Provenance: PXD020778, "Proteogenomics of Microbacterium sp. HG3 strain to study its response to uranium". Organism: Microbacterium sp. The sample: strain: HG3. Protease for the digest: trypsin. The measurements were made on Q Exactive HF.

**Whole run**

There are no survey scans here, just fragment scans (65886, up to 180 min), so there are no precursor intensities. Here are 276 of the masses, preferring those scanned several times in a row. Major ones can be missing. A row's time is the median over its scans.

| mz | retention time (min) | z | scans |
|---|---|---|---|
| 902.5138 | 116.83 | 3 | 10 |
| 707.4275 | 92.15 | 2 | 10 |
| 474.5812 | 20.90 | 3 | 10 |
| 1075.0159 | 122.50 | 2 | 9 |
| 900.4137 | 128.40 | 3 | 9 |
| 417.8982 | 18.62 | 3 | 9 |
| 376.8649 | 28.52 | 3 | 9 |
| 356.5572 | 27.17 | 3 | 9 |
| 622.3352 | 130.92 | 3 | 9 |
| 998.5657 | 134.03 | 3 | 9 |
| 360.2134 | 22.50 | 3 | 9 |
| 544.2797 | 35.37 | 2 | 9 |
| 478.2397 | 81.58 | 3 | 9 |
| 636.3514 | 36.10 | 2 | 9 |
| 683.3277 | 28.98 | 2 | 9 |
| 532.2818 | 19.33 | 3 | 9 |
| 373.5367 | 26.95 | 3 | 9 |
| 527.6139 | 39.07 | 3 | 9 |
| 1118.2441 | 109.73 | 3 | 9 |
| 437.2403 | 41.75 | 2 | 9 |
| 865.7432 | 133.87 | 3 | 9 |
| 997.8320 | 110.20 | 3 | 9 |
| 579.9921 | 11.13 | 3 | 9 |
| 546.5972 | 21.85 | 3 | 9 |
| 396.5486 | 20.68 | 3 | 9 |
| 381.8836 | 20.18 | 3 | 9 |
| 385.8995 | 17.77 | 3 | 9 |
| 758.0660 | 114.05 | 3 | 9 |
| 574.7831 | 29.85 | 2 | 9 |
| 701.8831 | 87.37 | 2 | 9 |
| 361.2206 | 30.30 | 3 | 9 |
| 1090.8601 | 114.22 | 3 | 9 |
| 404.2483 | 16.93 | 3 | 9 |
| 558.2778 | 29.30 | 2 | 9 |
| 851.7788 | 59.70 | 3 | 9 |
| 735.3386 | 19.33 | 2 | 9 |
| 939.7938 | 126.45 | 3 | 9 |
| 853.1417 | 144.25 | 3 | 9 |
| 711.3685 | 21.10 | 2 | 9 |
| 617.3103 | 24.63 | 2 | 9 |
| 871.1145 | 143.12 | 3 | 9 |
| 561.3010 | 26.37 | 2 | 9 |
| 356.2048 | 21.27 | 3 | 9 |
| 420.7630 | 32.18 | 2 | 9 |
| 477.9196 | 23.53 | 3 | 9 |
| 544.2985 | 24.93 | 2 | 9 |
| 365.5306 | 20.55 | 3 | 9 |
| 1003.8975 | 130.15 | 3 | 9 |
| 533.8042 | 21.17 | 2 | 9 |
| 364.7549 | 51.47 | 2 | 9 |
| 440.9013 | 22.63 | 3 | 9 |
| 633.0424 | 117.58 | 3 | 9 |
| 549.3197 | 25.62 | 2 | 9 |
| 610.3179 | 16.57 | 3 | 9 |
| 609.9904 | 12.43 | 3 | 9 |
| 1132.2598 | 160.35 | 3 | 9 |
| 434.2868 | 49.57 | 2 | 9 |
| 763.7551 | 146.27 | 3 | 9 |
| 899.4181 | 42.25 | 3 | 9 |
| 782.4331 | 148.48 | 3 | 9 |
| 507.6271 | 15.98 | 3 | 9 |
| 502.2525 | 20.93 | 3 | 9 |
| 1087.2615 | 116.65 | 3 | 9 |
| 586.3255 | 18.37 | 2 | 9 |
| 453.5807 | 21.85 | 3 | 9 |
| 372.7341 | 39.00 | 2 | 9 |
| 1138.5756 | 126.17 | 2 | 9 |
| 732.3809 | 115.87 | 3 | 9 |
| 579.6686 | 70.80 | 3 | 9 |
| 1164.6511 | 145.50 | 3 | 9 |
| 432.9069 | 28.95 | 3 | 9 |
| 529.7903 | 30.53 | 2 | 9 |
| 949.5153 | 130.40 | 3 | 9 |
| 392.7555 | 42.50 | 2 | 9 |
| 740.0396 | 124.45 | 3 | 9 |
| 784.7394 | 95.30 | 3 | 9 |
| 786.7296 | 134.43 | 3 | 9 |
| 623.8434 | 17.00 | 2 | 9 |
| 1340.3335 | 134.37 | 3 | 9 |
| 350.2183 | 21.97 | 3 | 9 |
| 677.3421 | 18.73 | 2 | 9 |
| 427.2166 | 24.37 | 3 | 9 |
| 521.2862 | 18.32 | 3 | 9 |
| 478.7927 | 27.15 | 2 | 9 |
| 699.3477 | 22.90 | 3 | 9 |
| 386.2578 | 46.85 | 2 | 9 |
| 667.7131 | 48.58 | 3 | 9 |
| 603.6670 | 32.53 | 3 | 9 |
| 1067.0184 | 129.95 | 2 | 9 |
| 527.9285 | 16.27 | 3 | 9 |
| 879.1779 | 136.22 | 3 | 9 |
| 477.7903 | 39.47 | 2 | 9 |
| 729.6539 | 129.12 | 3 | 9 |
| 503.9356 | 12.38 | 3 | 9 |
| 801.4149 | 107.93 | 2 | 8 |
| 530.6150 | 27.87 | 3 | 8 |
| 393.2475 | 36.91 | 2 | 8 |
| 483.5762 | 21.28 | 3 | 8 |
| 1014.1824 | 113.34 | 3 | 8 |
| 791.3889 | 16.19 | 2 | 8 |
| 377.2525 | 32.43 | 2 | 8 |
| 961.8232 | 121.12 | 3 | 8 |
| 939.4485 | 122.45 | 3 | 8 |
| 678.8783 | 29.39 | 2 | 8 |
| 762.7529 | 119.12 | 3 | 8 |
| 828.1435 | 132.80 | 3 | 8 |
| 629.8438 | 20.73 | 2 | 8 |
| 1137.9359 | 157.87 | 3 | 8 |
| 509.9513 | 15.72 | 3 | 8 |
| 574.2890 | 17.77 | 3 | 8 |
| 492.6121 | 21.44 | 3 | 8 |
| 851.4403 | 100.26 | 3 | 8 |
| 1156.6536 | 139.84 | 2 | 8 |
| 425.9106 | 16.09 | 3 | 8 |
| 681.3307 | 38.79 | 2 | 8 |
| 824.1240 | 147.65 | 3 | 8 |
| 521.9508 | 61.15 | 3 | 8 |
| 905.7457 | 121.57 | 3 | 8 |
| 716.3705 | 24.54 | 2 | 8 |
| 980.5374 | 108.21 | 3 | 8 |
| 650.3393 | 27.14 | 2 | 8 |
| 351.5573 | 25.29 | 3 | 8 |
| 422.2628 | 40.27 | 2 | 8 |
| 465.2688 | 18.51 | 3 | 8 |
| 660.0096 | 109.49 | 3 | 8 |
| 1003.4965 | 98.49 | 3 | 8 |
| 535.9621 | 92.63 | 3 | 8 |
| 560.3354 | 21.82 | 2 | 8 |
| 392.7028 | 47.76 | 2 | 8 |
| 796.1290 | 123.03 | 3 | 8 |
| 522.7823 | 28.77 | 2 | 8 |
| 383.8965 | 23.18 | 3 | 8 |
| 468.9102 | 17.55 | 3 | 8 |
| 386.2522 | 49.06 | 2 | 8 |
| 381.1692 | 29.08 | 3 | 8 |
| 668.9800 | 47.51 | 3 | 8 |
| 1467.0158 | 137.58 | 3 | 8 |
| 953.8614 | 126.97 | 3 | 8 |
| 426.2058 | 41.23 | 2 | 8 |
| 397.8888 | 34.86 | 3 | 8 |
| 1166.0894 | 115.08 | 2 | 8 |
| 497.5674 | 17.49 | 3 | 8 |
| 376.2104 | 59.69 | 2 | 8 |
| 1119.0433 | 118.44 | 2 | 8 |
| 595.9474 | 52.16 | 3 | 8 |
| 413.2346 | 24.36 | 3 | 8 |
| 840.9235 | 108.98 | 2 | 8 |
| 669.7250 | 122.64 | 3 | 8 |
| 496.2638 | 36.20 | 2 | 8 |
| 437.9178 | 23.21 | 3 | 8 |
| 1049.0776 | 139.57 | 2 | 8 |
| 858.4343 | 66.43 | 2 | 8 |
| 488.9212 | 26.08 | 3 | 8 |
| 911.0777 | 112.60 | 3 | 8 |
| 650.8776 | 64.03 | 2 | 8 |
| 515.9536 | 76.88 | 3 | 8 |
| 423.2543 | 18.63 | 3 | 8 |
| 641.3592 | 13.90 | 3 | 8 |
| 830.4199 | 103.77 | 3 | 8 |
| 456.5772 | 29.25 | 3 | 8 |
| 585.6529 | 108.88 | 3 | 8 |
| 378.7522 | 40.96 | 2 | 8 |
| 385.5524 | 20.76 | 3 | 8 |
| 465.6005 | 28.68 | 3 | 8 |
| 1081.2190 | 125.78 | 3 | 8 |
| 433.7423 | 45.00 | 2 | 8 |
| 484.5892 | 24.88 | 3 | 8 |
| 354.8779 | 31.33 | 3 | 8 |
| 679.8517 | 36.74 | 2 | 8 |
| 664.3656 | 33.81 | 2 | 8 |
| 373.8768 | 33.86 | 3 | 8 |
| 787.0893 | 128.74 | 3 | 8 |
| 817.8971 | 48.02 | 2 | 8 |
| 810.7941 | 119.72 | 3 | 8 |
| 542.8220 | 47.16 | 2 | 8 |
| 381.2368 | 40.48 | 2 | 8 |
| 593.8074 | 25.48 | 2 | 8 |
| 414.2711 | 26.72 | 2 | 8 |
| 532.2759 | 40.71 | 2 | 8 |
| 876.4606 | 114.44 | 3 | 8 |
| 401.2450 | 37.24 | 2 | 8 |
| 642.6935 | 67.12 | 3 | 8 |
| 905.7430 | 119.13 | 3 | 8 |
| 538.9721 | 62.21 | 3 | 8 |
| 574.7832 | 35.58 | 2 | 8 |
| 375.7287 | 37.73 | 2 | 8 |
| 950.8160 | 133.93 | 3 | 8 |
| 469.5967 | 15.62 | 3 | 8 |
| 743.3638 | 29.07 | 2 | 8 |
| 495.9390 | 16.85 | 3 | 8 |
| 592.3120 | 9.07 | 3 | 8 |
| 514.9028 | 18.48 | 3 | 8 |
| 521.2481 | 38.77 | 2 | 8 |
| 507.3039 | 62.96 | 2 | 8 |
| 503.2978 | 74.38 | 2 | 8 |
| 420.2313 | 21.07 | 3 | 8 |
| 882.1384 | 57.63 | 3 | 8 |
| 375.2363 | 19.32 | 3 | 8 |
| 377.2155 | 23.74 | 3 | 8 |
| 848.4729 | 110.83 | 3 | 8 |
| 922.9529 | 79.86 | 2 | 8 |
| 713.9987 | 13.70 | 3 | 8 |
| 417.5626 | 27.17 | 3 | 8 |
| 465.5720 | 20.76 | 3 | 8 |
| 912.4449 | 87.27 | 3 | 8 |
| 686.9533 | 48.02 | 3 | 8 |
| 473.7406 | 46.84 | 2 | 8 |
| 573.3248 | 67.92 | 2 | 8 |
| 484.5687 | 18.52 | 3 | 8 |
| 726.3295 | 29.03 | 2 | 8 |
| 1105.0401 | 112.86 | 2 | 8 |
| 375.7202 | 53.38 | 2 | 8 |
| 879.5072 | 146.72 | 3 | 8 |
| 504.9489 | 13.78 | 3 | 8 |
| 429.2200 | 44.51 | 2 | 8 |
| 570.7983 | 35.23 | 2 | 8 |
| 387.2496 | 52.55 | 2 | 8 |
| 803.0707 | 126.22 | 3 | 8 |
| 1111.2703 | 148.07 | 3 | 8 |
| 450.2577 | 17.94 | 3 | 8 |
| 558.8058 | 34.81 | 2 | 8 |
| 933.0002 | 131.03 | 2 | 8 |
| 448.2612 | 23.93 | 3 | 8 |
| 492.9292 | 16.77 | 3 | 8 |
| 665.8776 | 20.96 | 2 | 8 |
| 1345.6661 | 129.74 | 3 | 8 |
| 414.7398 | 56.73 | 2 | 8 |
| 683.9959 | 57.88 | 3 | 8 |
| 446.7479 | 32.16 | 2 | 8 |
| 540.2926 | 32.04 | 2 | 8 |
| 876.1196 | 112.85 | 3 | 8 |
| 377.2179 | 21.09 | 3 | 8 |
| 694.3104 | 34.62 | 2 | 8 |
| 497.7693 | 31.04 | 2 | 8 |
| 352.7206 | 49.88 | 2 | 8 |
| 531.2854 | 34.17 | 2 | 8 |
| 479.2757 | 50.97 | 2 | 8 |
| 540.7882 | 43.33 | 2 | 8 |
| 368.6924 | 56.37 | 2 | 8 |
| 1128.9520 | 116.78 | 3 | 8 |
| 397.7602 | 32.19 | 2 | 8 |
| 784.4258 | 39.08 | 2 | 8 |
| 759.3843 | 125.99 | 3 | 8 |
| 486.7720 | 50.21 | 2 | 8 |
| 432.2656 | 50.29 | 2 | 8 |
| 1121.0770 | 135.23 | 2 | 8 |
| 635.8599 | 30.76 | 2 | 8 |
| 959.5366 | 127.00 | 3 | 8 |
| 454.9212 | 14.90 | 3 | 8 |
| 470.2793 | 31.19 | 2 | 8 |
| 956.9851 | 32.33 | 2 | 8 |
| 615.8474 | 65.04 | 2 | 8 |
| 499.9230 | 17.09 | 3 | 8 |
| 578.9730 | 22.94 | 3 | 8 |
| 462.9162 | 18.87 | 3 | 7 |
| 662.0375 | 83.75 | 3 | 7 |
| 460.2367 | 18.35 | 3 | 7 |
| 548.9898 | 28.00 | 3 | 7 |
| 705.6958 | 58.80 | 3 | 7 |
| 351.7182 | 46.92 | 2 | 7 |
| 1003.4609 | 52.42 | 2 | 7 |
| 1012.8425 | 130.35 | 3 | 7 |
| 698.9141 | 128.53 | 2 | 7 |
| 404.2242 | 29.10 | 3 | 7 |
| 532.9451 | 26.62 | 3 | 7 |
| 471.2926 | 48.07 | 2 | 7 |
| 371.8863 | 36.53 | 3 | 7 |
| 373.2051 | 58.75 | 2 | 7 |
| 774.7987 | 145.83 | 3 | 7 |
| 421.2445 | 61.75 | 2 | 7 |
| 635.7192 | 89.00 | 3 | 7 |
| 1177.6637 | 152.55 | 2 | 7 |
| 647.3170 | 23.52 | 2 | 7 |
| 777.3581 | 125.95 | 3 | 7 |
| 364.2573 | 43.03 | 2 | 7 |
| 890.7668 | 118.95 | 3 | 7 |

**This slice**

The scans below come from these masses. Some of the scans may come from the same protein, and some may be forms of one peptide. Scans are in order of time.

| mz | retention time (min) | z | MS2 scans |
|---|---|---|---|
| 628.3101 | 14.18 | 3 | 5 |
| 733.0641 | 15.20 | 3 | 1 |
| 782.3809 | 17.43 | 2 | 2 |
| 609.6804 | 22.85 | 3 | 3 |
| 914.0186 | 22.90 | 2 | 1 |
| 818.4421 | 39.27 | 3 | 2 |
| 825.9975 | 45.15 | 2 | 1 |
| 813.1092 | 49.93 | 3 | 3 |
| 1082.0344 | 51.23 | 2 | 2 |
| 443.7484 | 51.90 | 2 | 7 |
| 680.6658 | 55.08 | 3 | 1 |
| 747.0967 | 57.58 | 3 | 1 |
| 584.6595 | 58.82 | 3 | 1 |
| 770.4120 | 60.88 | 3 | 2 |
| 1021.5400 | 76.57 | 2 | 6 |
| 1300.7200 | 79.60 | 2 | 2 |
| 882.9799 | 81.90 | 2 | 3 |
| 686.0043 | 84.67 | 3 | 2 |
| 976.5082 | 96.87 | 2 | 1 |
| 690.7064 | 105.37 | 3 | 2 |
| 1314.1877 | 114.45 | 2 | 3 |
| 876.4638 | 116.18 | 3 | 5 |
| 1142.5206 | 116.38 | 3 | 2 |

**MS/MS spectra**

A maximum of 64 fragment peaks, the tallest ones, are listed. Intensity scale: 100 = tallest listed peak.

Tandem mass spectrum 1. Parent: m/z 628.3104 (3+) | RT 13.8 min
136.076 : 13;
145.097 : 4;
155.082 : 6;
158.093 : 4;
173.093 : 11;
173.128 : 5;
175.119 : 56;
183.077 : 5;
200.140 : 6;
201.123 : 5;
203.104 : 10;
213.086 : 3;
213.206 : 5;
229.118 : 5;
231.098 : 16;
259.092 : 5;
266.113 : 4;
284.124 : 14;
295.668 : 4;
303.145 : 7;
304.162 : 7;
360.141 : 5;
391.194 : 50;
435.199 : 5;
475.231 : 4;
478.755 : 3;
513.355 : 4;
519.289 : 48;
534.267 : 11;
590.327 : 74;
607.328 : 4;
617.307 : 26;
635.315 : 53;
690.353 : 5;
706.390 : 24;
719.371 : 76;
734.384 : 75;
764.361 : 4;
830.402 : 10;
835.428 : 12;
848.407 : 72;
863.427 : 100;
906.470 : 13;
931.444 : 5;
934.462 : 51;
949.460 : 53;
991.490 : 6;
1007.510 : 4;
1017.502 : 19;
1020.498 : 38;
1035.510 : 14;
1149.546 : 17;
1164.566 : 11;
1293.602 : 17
Candidate: YRDVTVEATEEAKSER
Conf.: 0.99
Protein: DNA-directed RNA polymerase subunit beta' (rpoC, A0AAJ5VCT3, Microbacterium maritypicum)
Assignments:
mz,ion
175.119,y1 +R
304.162,y2 +E
391.194,y3 +S
519.289,y4 +K
590.327,y5 +A
295.668,y5++
719.371,y6 +E
848.407,y7 +E
949.460,y8 +T
475.231,y8++
1020.498,y9 +A
1149.546,y10 +E
435.199,b3 +YRD
534.267,b4 +V
635.315,b5 +T
734.384,b6 +V
863.427,b7 +E
934.462,b8 +A
1035.510,b9 +T
1164.566,b10 +E
1293.602,b11 +E
158.093,y1-NH3
830.402,y7-H2O
931.444,y8-H2O
303.145,b2-NH3
617.307,b5-H2O
1017.502,b9-H2O
706.390,a6
835.428,a7
906.470,a8
1007.510,a9
145.097,internal AT-CO
155.082,internal AT-H2O
173.093,internal AT
173.128,internal VT-CO
200.140,internal AK
201.123,internal VT
203.104,internal TE-CO
213.086,internal TE-H2O
229.118,internal VE
231.098,internal TE
259.092,internal EE
360.141,internal TEE
136.076,Y immonium

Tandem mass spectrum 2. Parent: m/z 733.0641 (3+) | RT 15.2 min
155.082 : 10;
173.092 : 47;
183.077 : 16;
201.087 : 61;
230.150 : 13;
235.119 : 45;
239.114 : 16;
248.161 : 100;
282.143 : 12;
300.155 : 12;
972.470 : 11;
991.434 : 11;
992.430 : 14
Candidate: EAVAEGKRPASGRPELMGITK
Conf.: 0.60
Protein: DNA-directed RNA polymerase subunit beta' (rpoC, A0AAJ5VCT3, Microbacterium maritypicum), if the peptide is right
Assignments:
mz,ion
248.161,y2 +TK
201.087,b2 +EA
300.155,b3 +V
230.150,y2-H2O
183.077,b2-H2O
282.143,b3-H2O
173.092,a2

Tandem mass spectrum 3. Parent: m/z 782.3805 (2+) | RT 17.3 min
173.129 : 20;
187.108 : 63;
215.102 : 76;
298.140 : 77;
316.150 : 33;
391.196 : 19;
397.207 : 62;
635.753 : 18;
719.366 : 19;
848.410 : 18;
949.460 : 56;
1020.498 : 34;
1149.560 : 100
Against scan 1, the neutral mass is about 319.16 Da lighter. The peaks in common include that scan's y3, y6, y7, y8 and y9. Moved by the same mass: that scan's b4 to 215.102 (b2 here), b5 to 316.150 (b3 here).
Candidate: DVTVEATEEAKSER
Conf.: 0.99
Protein: DNA-directed RNA polymerase subunit beta' (rpoC, A0AAJ5VCT3, Microbacterium maritypicum)
Assignments:
mz,ion
391.196,y3 +SER
719.366,y6 +EAK
848.410,y7 +E
949.460,y8 +T
1020.498,y9 +A
215.102,b2 +DV
316.150,b3 +T
298.140,b3-H2O
397.207,b4-H2O
187.108,a2

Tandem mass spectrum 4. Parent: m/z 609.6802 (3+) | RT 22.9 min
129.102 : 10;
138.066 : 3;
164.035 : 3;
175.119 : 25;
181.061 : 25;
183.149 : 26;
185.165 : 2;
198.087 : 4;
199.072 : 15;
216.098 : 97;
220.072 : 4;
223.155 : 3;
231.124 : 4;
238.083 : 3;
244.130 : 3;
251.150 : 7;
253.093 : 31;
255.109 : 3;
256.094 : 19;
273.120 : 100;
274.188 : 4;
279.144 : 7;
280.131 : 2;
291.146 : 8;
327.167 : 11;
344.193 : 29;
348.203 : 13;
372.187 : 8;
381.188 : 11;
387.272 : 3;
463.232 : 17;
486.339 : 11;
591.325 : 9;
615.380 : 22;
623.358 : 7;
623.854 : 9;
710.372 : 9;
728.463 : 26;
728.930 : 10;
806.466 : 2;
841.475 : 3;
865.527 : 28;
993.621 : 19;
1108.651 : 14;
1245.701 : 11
Candidate: SQGVPIHDKHIEVIVR
Conf.: 0.99
Protein: DNA-directed RNA polymerase subunit beta' (rpoC, A0AAJ5VCT3, Microbacterium maritypicum)
Assignments:
mz,ion
175.119,y1 +R
274.188,y2 +V
387.272,y3 +I
486.339,y4 +V
615.380,y5 +E
728.463,y6 +I
865.527,y7 +H
993.621,y8 +K
1108.651,y9 +D
1245.701,y10 +H
623.358,y10++
806.466,y14++
216.098,b2 +SQ
273.120,b3 +G
372.187,b4 +V
198.087,b2-H2O
199.072,b2-NH3
255.109,b3-H2O
256.094,b3-NH3
344.193,a4
223.155,internal IH-CO
244.130,internal DK
251.150,internal IH
253.093,internal HD
348.203,internal PIH
381.188,internal HDK
463.232,internal PIHD
591.325,internal PIHDK
623.854,y10++ M+1

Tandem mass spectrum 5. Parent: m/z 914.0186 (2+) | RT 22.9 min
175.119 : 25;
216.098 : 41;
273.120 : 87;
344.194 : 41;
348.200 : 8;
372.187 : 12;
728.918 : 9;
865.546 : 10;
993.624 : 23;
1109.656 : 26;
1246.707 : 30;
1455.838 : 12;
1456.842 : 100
The same neutral mass as scan 4, at another charge and at about the same time. The peaks in common include scan 4's b2, b3, b4, y1 and y8.
Candidate: SQGVPIHDKHIEVIVR
Conf.: 0.90
Protein: DNA-directed RNA polymerase subunit beta' (rpoC, A0AAJ5VCT3, Microbacterium maritypicum)
Assignments:
mz,ion
175.119,y1 +R
993.624,y8
1455.838,y12
216.098,b2 +SQ
273.120,b3 +G
372.187,b4 +V
344.194,a4

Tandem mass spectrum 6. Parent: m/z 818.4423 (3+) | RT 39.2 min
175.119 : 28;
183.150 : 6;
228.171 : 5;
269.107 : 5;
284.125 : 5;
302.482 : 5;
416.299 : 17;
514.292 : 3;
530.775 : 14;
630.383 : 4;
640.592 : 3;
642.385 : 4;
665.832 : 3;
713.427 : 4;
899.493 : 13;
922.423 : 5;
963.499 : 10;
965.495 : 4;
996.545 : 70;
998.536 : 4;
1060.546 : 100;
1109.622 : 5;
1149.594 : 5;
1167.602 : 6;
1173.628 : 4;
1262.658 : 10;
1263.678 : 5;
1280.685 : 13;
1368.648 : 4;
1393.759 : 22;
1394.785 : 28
Candidate: KVTVVDHADTTLLPGEM[+15.9949]VDLKR
Conf.: 0.90
Protein: DNA-directed RNA polymerase subunit beta' (rpoC, A0AAJ5VCT3, Microbacterium maritypicum)
Assignments:
mz,ion
175.119,y1 +R
416.299,y3 +LK
963.499,y8
1060.546,y9 +P
530.775,y9++
1173.628,y10 +L
228.171,b2 +KV
642.385,b6
965.495,b9 +HAD
1167.602,b11 +TT
1280.685,b12 +L
1393.759,b13 +L
514.292,y4-NH3
713.427,y6-CH4SO
899.493,y8-CH4SO
996.545,y9-CH4SO
1149.594,b11-H2O
1262.658,b12-H2O
284.125,internal PGE

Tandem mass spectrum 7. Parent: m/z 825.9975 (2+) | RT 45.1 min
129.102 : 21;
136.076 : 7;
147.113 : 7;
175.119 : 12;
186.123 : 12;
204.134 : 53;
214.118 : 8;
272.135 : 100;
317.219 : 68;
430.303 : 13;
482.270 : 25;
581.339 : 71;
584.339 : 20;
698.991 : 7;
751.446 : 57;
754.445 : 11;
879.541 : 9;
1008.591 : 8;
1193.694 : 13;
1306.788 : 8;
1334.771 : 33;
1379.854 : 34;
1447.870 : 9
Candidate: RDPLVGLKENVIIGK
Conf.: 0.99
Protein: DNA-directed RNA polymerase subunit beta' (rpoC, A0AAJ5VCT3, Microbacterium maritypicum)
Assignments:
mz,ion
147.113,y1 +K
204.134,y2 +G
317.219,y3 +I
430.303,y4 +I
1379.854,y13
272.135,b2 +RD
482.270,b4 +PL
581.339,b5 +V
751.446,b7 +GL
879.541,b8 +K
1008.591,b9 +E
1334.771,b12 +NVI
1447.870,b13 +I
129.102,y1-H2O
186.123,y2-H2O
754.445,y7-H2O
1306.788,a12
214.118,internal NV

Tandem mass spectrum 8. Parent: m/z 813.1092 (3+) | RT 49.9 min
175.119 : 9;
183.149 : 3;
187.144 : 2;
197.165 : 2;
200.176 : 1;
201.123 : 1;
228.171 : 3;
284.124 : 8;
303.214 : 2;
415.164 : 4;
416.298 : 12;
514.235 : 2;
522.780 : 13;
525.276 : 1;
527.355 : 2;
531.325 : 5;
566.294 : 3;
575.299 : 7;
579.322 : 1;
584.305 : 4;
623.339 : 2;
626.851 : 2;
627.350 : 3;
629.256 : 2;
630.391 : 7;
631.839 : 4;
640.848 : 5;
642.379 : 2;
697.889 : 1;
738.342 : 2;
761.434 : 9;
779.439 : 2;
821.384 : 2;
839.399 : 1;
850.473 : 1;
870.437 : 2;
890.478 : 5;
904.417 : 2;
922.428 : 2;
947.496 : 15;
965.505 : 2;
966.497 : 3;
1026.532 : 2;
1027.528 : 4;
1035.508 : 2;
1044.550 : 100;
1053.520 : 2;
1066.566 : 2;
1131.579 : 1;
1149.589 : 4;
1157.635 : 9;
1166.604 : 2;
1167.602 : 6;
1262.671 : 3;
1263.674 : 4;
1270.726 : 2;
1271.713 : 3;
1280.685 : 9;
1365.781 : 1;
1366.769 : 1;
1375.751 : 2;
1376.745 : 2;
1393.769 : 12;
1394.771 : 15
Relative to scan 6, the neutral mass is about 16.00 Da lighter. Shared peaks include scan 6's b2, b6, b9, b11, b12, b13, y1 and y3. Shifted by that mass, divided by the ion's charge: that scan's y8 to 947.496, y9 to 1044.550, y9++ to 522.780, y10 to 1157.635.
Candidate: KVTVVDHADTTLLPGEMVDLKR
Conf.: 0.99
Protein: DNA-directed RNA polymerase subunit beta' (rpoC, A0AAJ5VCT3, Microbacterium maritypicum)
Assignments:
mz,ion
175.119,y1 +R
303.214,y2 +K
416.298,y3 +L
531.325,y4 +D
630.391,y5 +V
761.434,y6 +M
890.478,y7 +E
947.496,y8 +G
1044.550,y9 +P
522.780,y9++
1157.635,y10 +L
579.322,y10++
1270.726,y11 +L
228.171,b2 +KV
527.355,b5 +TVV
642.379,b6 +D
779.439,b7 +H
850.473,b8 +A
965.505,b9 +D
1167.602,b11 +TT
584.305,b11++
1280.685,b12 +L
640.848,b12++
1393.769,b13 +L
1026.532,y9-H2O
1027.528,y9-NH3
627.350,y11-NH3++
1149.589,b11-H2O
575.299,b11-H2O++
1262.671,b12-H2O
631.839,b12-H2O++
1375.751,b13-H2O
1376.745,b13-NH3
200.176,a2
1365.781,a13
201.123,internal VT
284.124,internal PGE
415.164,internal PGEM
514.235,internal PGEMV
629.256,internal PGEMVD
1263.674,b12-H2O M+1
1394.771,b13 M+1

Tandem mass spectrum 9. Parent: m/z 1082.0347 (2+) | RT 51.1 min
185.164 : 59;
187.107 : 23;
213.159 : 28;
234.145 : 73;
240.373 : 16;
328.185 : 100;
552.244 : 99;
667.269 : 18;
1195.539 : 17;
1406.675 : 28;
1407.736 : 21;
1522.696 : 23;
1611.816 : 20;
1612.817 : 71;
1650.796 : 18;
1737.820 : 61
Candidate: LVDVSQDVIIREEDC[+57.0215]GTSK
Conf.: 0.90
Protein: DNA-directed RNA polymerase subunit beta' (rpoC, A0AAJ5VCT3, Microbacterium maritypicum)
Assignments:
mz,ion
234.145,y2 +SK
552.244,y5 +C[+57.0215]GT
667.269,y6 +D
213.159,b2 +LV
328.185,b3 +D
1611.816,b14
185.164,a2
187.107,internal VS

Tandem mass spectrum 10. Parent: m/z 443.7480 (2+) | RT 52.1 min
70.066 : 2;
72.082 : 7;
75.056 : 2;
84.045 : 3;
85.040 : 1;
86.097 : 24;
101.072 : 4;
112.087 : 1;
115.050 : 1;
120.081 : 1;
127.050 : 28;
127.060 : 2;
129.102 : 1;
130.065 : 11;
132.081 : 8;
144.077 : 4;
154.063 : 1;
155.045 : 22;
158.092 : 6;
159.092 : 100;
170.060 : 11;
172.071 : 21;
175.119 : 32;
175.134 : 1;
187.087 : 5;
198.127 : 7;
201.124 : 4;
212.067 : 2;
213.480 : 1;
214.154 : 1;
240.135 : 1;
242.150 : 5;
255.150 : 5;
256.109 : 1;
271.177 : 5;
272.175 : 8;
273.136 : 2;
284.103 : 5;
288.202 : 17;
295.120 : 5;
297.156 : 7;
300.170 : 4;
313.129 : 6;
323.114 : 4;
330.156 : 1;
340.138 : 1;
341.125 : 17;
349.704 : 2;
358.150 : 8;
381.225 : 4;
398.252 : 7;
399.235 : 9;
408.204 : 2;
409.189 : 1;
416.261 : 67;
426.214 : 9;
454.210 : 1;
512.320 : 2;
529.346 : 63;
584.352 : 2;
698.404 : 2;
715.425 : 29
Candidate: GNWLQIR
Conf.: 0.99
Protein: DNA-directed RNA polymerase subunit beta' (rpoC, A0AAJ5VCT3, Microbacterium maritypicum)
Assignments:
mz,ion
175.119,y1 +R
288.202,y2 +I
416.261,y3 +Q
529.346,y4 +L
715.425,y5 +W
172.071,b2 +GN
358.150,b3 +W
158.092,y1-NH3
271.177,y2-NH3
398.252,y3-H2O
399.235,y3-NH3
512.320,y4-NH3
698.404,y5-NH3
349.704,y5-NH3++
154.063,b2-H2O
155.045,b2-NH3
340.138,b3-H2O
341.125,b3-NH3
454.210,b4-NH3
144.077,a2
330.156,a3
214.154,internal LQ-CO
242.150,internal LQ
272.175,internal WL-CO
300.170,internal WL
84.045,Q-NH3 immonium
86.097,L/I immonium
101.072,Q immonium
112.087,R-NH3 immonium
159.092,W immonium

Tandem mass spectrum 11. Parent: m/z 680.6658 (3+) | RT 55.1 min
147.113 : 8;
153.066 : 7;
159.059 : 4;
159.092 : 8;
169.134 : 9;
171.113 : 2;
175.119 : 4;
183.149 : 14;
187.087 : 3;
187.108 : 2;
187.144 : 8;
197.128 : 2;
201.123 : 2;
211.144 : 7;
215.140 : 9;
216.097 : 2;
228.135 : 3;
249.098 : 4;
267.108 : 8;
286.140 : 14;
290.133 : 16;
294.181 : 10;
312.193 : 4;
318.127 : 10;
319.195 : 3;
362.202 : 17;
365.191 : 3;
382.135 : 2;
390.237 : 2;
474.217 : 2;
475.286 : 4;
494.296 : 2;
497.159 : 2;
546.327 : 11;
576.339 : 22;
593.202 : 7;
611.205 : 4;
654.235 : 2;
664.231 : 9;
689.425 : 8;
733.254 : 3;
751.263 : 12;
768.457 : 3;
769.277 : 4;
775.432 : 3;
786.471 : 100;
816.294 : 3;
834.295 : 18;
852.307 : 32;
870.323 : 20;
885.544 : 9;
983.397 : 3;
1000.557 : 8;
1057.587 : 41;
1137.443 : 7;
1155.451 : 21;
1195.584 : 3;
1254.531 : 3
Candidate: EHDDGGASTIGDVPLTLSQK
Conf.: 0.99
Protein: FHA domain-containing protein (F6W70_12145, A0AAD3X150, Microbacterium maritypicum)
Assignments:
mz,ion
147.113,y1 +K
362.202,y3 +SQ
475.286,y4 +L
576.339,y5 +T
689.425,y6 +L
786.471,y7 +P
885.544,y8 +V
1000.557,y9 +D
1057.587,y10 +G
267.108,b2 +EH
382.135,b3 +D
497.159,b4 +D
611.205,b6 +GG
769.277,b8 +AS
870.323,b9 +T
983.397,b10 +I
1155.451,b12 +GD
1254.531,b13 +V
768.457,y7-H2O
249.098,b2-H2O
593.202,b6-H2O
664.231,b7-H2O
751.263,b8-H2O
852.307,b9-H2O
1137.443,b12-H2O
169.134,internal VP-CO
171.113,internal IG
183.149,internal PL-CO
187.144,internal TI-CO
197.128,internal VP
201.123,internal LS
211.144,internal PL
215.140,internal TI
216.097,internal SQ
286.140,internal IGD
294.181,internal PLT-H2O
312.193,internal PLT

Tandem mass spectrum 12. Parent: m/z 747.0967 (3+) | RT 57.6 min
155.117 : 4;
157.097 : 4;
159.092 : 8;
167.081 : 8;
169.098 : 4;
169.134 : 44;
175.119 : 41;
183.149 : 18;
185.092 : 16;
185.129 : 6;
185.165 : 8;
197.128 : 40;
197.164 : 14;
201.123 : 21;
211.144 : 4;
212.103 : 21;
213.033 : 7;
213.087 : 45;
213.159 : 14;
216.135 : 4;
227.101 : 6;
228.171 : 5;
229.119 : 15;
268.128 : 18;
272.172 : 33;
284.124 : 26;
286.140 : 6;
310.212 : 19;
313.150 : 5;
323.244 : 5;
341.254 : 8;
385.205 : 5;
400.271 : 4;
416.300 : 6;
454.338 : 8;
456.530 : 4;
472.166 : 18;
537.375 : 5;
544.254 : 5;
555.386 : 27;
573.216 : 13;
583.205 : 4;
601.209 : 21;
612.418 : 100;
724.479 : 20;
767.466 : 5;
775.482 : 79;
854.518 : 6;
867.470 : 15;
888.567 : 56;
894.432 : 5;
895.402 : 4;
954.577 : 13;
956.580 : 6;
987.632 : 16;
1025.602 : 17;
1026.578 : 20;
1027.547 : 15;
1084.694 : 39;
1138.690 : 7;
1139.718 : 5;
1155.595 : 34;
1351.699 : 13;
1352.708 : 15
Candidate: KVILTPDSGDEPVIYPVLKR
Conf.: 0.99
Protein: DNA-directed RNA polymerase subunit beta' (rpoC, A0AAJ5VCT3, Microbacterium maritypicum)
Assignments:
mz,ion
175.119,y1 +R
416.300,y3 +LK
612.418,y5 +PV
775.482,y6 +Y
888.567,y7 +I
987.632,y8 +V
1084.694,y9 +P
228.171,b2 +KV
341.254,b3 +I
454.338,b4 +L
555.386,b5 +T
767.466,b7 +PD
1155.595,b11
1351.699,b13 +PV
211.144,b2-NH3
323.244,b3-H2O
537.375,b5-H2O
169.134,internal PV-CO
185.092,internal PD-CO
185.165,internal VI-CO
197.128,internal PV
213.087,internal PD
213.159,internal VI
227.101,internal EP
310.212,internal PVI
472.166,internal PDSGD
601.209,internal PDSGDE
1352.708,b13 M+1

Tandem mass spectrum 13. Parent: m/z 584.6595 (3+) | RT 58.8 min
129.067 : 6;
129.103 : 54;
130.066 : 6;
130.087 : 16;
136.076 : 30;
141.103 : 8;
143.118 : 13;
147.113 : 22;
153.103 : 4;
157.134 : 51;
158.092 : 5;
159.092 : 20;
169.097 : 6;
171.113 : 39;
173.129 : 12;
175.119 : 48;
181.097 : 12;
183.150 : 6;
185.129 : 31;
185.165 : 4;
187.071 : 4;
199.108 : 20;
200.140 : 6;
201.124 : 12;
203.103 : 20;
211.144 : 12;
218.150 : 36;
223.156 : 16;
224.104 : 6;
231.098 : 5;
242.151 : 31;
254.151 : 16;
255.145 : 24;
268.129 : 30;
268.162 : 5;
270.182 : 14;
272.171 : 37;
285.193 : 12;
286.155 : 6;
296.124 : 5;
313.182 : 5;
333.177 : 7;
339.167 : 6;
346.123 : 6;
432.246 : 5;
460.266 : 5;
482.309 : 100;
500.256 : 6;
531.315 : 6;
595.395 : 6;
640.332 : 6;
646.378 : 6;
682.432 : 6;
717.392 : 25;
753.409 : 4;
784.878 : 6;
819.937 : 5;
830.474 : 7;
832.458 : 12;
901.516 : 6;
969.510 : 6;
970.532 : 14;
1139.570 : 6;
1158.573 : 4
Candidate: LGVLERDGETSLPLPR
Conf.: 0.99
Assignments:
mz,ion
175.119,y1 +R
272.171,y2 +P
482.309,y4 +PL
595.395,y5 +L
682.432,y6 +S
819.937,y15++
171.113,b2 +LG
270.182,b3 +V
969.510,b9
158.092,y1-NH3
255.145,y2-NH3
153.103,b2-H2O
1139.570,b11-H2O
143.118,a2

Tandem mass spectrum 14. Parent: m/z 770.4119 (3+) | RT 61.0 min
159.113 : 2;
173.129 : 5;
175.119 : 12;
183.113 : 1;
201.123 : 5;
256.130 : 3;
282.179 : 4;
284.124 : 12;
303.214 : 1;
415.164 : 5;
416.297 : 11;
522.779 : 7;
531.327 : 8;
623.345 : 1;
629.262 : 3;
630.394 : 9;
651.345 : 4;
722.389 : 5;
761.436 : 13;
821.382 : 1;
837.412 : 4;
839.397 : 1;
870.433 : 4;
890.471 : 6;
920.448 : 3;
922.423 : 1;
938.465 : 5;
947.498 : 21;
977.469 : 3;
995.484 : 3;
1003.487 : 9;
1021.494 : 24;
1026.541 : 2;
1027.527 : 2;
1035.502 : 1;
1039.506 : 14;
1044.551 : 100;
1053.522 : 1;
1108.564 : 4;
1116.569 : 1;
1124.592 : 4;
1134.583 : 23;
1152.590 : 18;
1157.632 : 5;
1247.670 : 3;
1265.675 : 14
Relative to scan 8, the neutral mass is about 128.09 Da lighter. Shared peaks include that scan's y4, y5, y6, y7, y8, y9, y9++ and y10. Moved by the same mass: scan 8's b7 to 651.345 (b6 here), b8 to 722.389 (b7 here), b9 to 837.412 (b8 here), b11 to 1039.506 (b10 here), b12 to 1152.590 (b11 here).
Candidate: VTVVDHADTTLLPGEMVDLKR
Conf.: 0.99
Protein: DNA-directed RNA polymerase subunit beta' (rpoC, A0AAJ5VCT3, Microbacterium maritypicum)
Assignments:
mz,ion
175.119,y1 +R
303.214,y2 +K
416.297,y3 +L
531.327,y4 +D
630.394,y5 +V
761.436,y6 +M
890.471,y7 +E
947.498,y8 +G
1044.551,y9 +P
522.779,y9++
1157.632,y10 +L
201.123,b2 +VT
651.345,b6
722.389,b7 +A
837.412,b8 +D
938.465,b9 +T
1039.506,b10 +T
1152.590,b11 +L
1265.675,b12 +L
1026.541,y9-H2O
1027.527,y9-NH3
183.113,b2-H2O
282.179,b3-H2O
920.448,b9-H2O
1021.494,b10-H2O
1134.583,b11-H2O
1247.670,b12-H2O
173.129,a2
1124.592,a11
284.124,internal PGE
415.164,internal PGEM
629.262,internal PGEMVD

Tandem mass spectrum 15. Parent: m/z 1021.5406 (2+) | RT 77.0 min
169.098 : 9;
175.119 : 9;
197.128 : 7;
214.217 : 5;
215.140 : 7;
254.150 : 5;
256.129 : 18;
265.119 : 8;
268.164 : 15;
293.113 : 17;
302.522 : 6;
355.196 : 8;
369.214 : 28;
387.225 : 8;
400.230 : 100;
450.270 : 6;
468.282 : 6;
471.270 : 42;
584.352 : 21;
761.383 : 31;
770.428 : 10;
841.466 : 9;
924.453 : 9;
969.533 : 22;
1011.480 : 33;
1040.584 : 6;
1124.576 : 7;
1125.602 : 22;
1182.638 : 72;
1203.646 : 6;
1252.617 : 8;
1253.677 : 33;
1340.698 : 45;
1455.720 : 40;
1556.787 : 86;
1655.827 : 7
Candidate: LTATVTDSAGGVQAWLAPGAR
Conf.: 0.99
Protein: FHA domain-containing protein (F6W70_12145, A0AAD3X150, Microbacterium maritypicum)
Assignments:
mz,ion
175.119,y1 +R
400.230,y4 +PGA
471.270,y5 +A
584.352,y6 +L
770.428,y7 +W
841.466,y8 +A
969.533,y9 +Q
1125.602,y11 +GV
1182.638,y12 +G
1253.677,y13 +A
1340.698,y14 +S
1455.720,y15 +D
1556.787,y16 +T
1655.827,y17 +V
215.140,b2 +LT
387.225,b4 +AT
197.128,b2-H2O
268.164,b3-H2O
369.214,b4-H2O
468.282,b5-H2O
169.098,internal AP

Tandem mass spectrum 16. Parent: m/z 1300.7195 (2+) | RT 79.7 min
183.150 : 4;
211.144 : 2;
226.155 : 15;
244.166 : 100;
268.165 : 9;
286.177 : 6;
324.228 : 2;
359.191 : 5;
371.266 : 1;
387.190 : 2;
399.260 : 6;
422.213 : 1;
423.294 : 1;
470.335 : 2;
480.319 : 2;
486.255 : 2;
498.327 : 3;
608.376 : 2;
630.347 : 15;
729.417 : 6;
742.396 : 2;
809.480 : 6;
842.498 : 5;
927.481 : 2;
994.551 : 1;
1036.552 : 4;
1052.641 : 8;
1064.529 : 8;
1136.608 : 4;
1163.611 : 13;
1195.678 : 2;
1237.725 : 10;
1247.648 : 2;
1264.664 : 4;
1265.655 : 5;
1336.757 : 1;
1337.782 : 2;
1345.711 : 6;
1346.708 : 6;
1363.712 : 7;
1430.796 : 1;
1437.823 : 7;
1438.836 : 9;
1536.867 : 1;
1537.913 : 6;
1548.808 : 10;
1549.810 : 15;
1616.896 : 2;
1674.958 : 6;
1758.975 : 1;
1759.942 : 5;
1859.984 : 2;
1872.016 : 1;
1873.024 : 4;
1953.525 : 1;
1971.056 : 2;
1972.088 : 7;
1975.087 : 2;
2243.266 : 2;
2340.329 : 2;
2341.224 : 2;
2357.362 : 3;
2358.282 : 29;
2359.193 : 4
Candidate: ATLLVEDGQHVTVGQPILVGTLDPK
Conf.: 0.99
Protein: DNA-directed RNA polymerase subunit beta' (rpoC, A0AAJ5VCT3, Microbacterium maritypicum)
Assignments:
mz,ion
244.166,y2 +PK
359.191,y3 +D
630.347,y6 +GTL
729.417,y7 +V
842.498,y8 +L
1052.641,y10 +PI
1237.725,y12 +GQ
1336.757,y13 +V
1437.823,y14 +T
286.177,b3 +ATL
399.260,b4 +L
498.327,b5 +V
742.396,b7 +ED
927.481,b9 +GQ
1064.529,b10 +H
1163.611,b11 +V
1264.664,b12 +T
1363.712,b13 +V
1548.808,b15 +GQ
1872.016,b18 +PIL
1971.056,b19 +V
226.155,y2-H2O
268.165,b3-H2O
480.319,b5-H2O
1247.648,b12-NH3
1345.711,b13-H2O
1346.708,b13-NH3
371.266,a4
470.335,a5
183.150,internal PI-CO
211.144,internal PI
324.228,internal PIL
387.190,internal GTLD
422.213,internal GQHV
423.294,internal PILV
1438.836,y14 M+1
1549.810,b15 M+1

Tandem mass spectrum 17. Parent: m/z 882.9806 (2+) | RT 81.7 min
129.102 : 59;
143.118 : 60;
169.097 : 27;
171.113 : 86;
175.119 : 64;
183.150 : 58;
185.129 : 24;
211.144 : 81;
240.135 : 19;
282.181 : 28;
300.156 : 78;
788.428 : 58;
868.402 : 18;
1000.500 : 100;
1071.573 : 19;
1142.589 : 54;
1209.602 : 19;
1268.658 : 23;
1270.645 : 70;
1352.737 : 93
Candidate: GLELPIAAPN[+0.9840]SQGELVR
Conf.: 0.90
Protein: DNA-directed RNA polymerase subunit beta' (rpoC, A0AAJ5VCT3, Microbacterium maritypicum)
Assignments:
mz,ion
175.119,y1 +R
788.428,y7
1000.500,y9 +PN[+0.9840]
1142.589,y11 +AA
171.113,b2 +GL
300.156,b3 +E
143.118,a2
169.097,internal AP
183.150,internal LP-CO
185.129,internal IA
211.144,internal LP
240.135,internal AAP
282.181,internal PIA

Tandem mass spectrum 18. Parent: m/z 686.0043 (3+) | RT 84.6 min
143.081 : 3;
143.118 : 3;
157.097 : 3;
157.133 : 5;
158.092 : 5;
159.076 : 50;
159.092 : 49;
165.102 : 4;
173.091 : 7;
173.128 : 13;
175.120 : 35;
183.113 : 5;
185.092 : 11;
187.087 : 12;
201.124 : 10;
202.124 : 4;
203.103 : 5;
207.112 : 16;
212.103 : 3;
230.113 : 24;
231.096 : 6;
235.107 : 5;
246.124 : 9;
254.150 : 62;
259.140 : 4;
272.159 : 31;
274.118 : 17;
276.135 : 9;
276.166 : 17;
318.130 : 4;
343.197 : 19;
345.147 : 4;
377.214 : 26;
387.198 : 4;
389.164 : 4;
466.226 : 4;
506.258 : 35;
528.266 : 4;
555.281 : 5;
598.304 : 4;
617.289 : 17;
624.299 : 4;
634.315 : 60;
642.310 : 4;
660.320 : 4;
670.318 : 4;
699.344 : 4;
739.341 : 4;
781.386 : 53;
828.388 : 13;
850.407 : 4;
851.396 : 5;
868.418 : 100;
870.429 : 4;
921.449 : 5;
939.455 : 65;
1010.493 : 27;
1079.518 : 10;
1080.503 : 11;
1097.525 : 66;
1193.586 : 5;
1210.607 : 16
Candidate: ASLATESWLSAASFQETTR
Conf.: 0.99
Protein: DNA-directed RNA polymerase subunit beta' (rpoC, A0AAJ5VCT3, Microbacterium maritypicum)
Assignments:
mz,ion
175.120,y1 +R
276.166,y2 +T
377.214,y3 +T
506.258,y4 +E
634.315,y5 +Q
781.386,y6 +F
868.418,y7 +S
939.455,y8 +A
1010.493,y9 +A
1097.525,y10 +S
1210.607,y11 +L
159.076,b2 +AS
272.159,b3 +L
343.197,b4 +A
660.320,b7 +TES
158.092,y1-NH3
259.140,y2-NH3
617.289,y5-NH3
850.407,y7-H2O
851.396,y7-NH3
921.449,y8-H2O
1079.518,y10-H2O
1080.503,y10-NH3
1193.586,y11-NH3
254.150,b3-H2O
555.281,b6-H2O
642.310,b7-H2O
828.388,b8-H2O
143.081,internal AA
173.091,internal AT
173.128,internal SL-CO
183.113,internal SL-H2O
185.092,internal TT-H2O
201.124,internal SL
203.103,internal TT
207.112,internal SF-CO
212.103,internal SAA-H2O
230.113,internal SAA
231.096,internal TE
235.107,internal SF
246.124,internal SW-CO
274.118,internal SW
276.135,internal FQ
318.130,internal TES
389.164,internal ATES
159.092,W immonium

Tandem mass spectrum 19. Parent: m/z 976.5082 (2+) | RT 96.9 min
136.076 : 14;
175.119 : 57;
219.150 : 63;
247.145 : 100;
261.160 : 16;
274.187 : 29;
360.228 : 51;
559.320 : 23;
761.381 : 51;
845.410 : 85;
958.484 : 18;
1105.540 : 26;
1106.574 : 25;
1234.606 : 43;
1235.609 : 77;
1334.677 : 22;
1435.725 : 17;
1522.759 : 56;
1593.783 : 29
Candidate: VFLASTVEFLGNDVGEVR
Conf.: 0.99
Assignments:
mz,ion
175.119,y1 +R
274.187,y2 +V
559.320,y5 +VGE
845.410,y8 +GND
958.484,y9 +L
1234.606,y11 +EF
761.381,y14++ +STV
247.145,b2 +VF
360.228,b3 +L
219.150,a2
261.160,internal FL

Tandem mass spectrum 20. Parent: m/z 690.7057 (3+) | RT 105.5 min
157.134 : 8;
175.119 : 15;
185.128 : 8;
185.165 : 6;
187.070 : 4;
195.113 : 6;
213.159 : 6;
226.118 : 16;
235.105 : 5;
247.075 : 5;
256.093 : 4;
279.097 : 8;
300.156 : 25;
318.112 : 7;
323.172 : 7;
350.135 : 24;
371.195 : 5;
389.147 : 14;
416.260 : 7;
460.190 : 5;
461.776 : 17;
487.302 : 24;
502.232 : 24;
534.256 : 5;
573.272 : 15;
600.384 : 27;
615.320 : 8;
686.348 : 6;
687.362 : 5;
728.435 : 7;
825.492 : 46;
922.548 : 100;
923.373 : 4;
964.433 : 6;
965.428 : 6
Candidate: IADMAIAYDALPPQIAALGR
Conf.: 0.99
Assignments:
mz,ion
175.119,y1 +R
416.260,y4 +ALG
487.302,y5 +A
600.384,y6 +I
728.435,y7 +Q
825.492,y8 +P
922.548,y9 +P
461.776,y9++
185.128,b2 +IA
300.156,b3 +D
502.232,b5 +MA
615.320,b6 +I
686.348,b7 +A
964.433,b9 +YD
157.134,a2
187.070,internal AD
195.113,internal PP
226.118,internal PQ
235.105,internal AY
247.075,internal DM
279.097,internal YD
318.112,internal ADM
323.172,internal PPQ
350.135,internal AYD
389.147,internal ADMA
965.428,b9 M+1

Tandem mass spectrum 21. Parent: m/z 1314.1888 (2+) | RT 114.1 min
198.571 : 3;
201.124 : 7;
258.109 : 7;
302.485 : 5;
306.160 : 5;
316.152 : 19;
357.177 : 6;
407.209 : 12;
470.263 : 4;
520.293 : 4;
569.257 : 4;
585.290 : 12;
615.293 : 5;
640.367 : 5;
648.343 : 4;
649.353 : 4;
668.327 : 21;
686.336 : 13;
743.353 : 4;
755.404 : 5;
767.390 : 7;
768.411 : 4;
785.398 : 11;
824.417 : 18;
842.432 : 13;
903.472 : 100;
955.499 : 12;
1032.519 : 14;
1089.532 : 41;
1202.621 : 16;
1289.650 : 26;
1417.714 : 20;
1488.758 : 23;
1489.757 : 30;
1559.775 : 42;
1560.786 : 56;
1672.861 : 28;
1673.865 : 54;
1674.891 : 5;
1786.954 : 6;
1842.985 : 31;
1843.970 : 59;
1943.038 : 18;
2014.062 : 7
Candidate: TVDIGEAVGIIAAQSIGEPGTQLTMR
Conf.: 0.99
Protein: DNA-directed RNA polymerase subunit beta' (rpoC, A0AAJ5VCT3, Microbacterium maritypicum)
Assignments:
mz,ion
306.160,y2 +MR
407.209,y3 +T
520.293,y4 +L
648.343,y5 +Q
903.472,y8 +PGT
1032.519,y9 +E
1089.532,y10 +G
1202.621,y11 +I
1289.650,y12 +S
1417.714,y13 +Q
1488.758,y14 +A
1559.775,y15 +A
1672.861,y16 +I
1842.985,y18 +GI
201.124,b2 +TV
316.152,b3 +D
615.293,b6 +IGE
686.336,b7 +A
785.398,b8 +V
842.432,b9 +G
955.499,b10 +I
668.327,b7-H2O
767.390,b8-H2O
824.417,b9-H2O
258.109,internal GEA
357.177,internal GEAV
1489.757,y14 M+1
1560.786,y15 M+1
1673.865,y16 M+1

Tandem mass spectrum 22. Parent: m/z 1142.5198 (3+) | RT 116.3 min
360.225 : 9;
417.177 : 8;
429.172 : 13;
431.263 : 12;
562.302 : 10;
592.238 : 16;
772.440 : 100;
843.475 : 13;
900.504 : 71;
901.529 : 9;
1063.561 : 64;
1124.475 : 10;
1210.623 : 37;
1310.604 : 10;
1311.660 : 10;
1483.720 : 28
Candidate: NANEYWTEDWVNYGTVDGTFYGAPLMANVK
Conf.: 0.90
Assignments:
mz,ion
360.225,y3 +NVK
431.263,y4 +A
562.302,y5 +M
772.440,y7 +PL
843.475,y8 +A
900.504,y9 +G
1063.561,y10 +Y
1210.623,y11 +F
1311.660,y12 +T
1483.720,y14 +DG
429.172,b4
592.238,b5 +Y
417.177,internal WTE

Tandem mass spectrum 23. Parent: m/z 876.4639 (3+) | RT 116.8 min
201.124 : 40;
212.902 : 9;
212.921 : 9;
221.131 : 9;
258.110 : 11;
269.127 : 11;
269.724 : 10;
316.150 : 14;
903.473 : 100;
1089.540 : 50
The same neutral mass as scan 21, at another charge, but 3 min later. The peaks in common include scan 21's b2, b3, y8 and y10.
Candidate: TVDIGEAVGIIAAQSIGEPGTQLTMR
Conf.: 0.60
Protein: DNA-directed RNA polymerase subunit beta' (rpoC, A0AAJ5VCT3, Microbacterium maritypicum), if the peptide is right
Assignments:
mz,ion
903.473,y8
1089.540,y10 +GE
201.124,b2 +TV
316.150,b3 +D
258.110,internal GEA

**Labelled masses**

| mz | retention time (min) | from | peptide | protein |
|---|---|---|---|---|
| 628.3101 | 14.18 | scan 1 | YRDVTVEATEEAKSER | rpoC |
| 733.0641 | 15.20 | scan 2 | EAVAEGKRPASGRPELMGITK (uncertain) | rpoC, if the peptide is right |
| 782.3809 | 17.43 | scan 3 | DVTVEATEEAKSER | rpoC |
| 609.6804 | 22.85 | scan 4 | SQGVPIHDKHIEVIVR | rpoC |
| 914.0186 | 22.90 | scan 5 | SQGVPIHDKHIEVIVR | rpoC |
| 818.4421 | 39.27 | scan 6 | KVTVVDHADTTLLPGEM[+15.9949]VDLKR | rpoC |
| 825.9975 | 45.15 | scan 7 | RDPLVGLKENVIIGK | rpoC |
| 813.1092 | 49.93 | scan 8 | KVTVVDHADTTLLPGEMVDLKR | rpoC |
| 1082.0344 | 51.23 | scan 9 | LVDVSQDVIIREEDC[+57.0215]GTSK | rpoC |
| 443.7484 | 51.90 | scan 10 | GNWLQIR | rpoC |
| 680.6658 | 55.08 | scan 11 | EHDDGGASTIGDVPLTLSQK | FHA domain-containing protein (A0AAD3X150) |
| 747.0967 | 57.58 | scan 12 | KVILTPDSGDEPVIYPVLKR | rpoC |
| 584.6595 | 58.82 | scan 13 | LGVLERDGETSLPLPR | - |
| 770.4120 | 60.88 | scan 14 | VTVVDHADTTLLPGEMVDLKR | rpoC |
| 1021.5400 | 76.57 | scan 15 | LTATVTDSAGGVQAWLAPGAR | FHA domain-containing protein (A0AAD3X150) |
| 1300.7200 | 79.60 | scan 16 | ATLLVEDGQHVTVGQPILVGTLDPK | rpoC |
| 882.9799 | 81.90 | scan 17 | GLELPIAAPN[+0.9840]SQGELVR | rpoC |
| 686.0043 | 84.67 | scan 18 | ASLATESWLSAASFQETTR | rpoC |
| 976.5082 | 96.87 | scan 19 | VFLASTVEFLGNDVGEVR | - |
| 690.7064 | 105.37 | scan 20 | IADMAIAYDALPPQIAALGR | - |
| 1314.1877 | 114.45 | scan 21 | TVDIGEAVGIIAAQSIGEPGTQLTMR | rpoC |
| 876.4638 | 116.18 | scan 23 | TVDIGEAVGIIAAQSIGEPGTQLTMR (uncertain) | rpoC, if the peptide is right |
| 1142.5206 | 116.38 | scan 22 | NANEYWTEDWVNYGTVDGTFYGAPLMANVK | - |

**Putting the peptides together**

- Scans 1, 3, 4, 5, 6, 7, 8, 9, 10, 12, 14, 16, 17, 18 and 21: 13 peptides of DNA-directed RNA polymerase subunit beta' (rpoC, A0AAJ5VCT3, Microbacterium maritypicum). These scans cover residues 792-798, 860-895, 971-996, 1048-1092, 1117-1132, 1137-1158, 1186-1204, 1215-1229 and 1240-1255 of its 1291 residues. Scans 2 and 23 may belong here too.
- Scans 11 and 15: 2 peptides of FHA domain-containing protein (F6W70_12145, A0AAD3X150, Microbacterium maritypicum). These scans cover residues 66-86 and 122-141 of its 245 residues.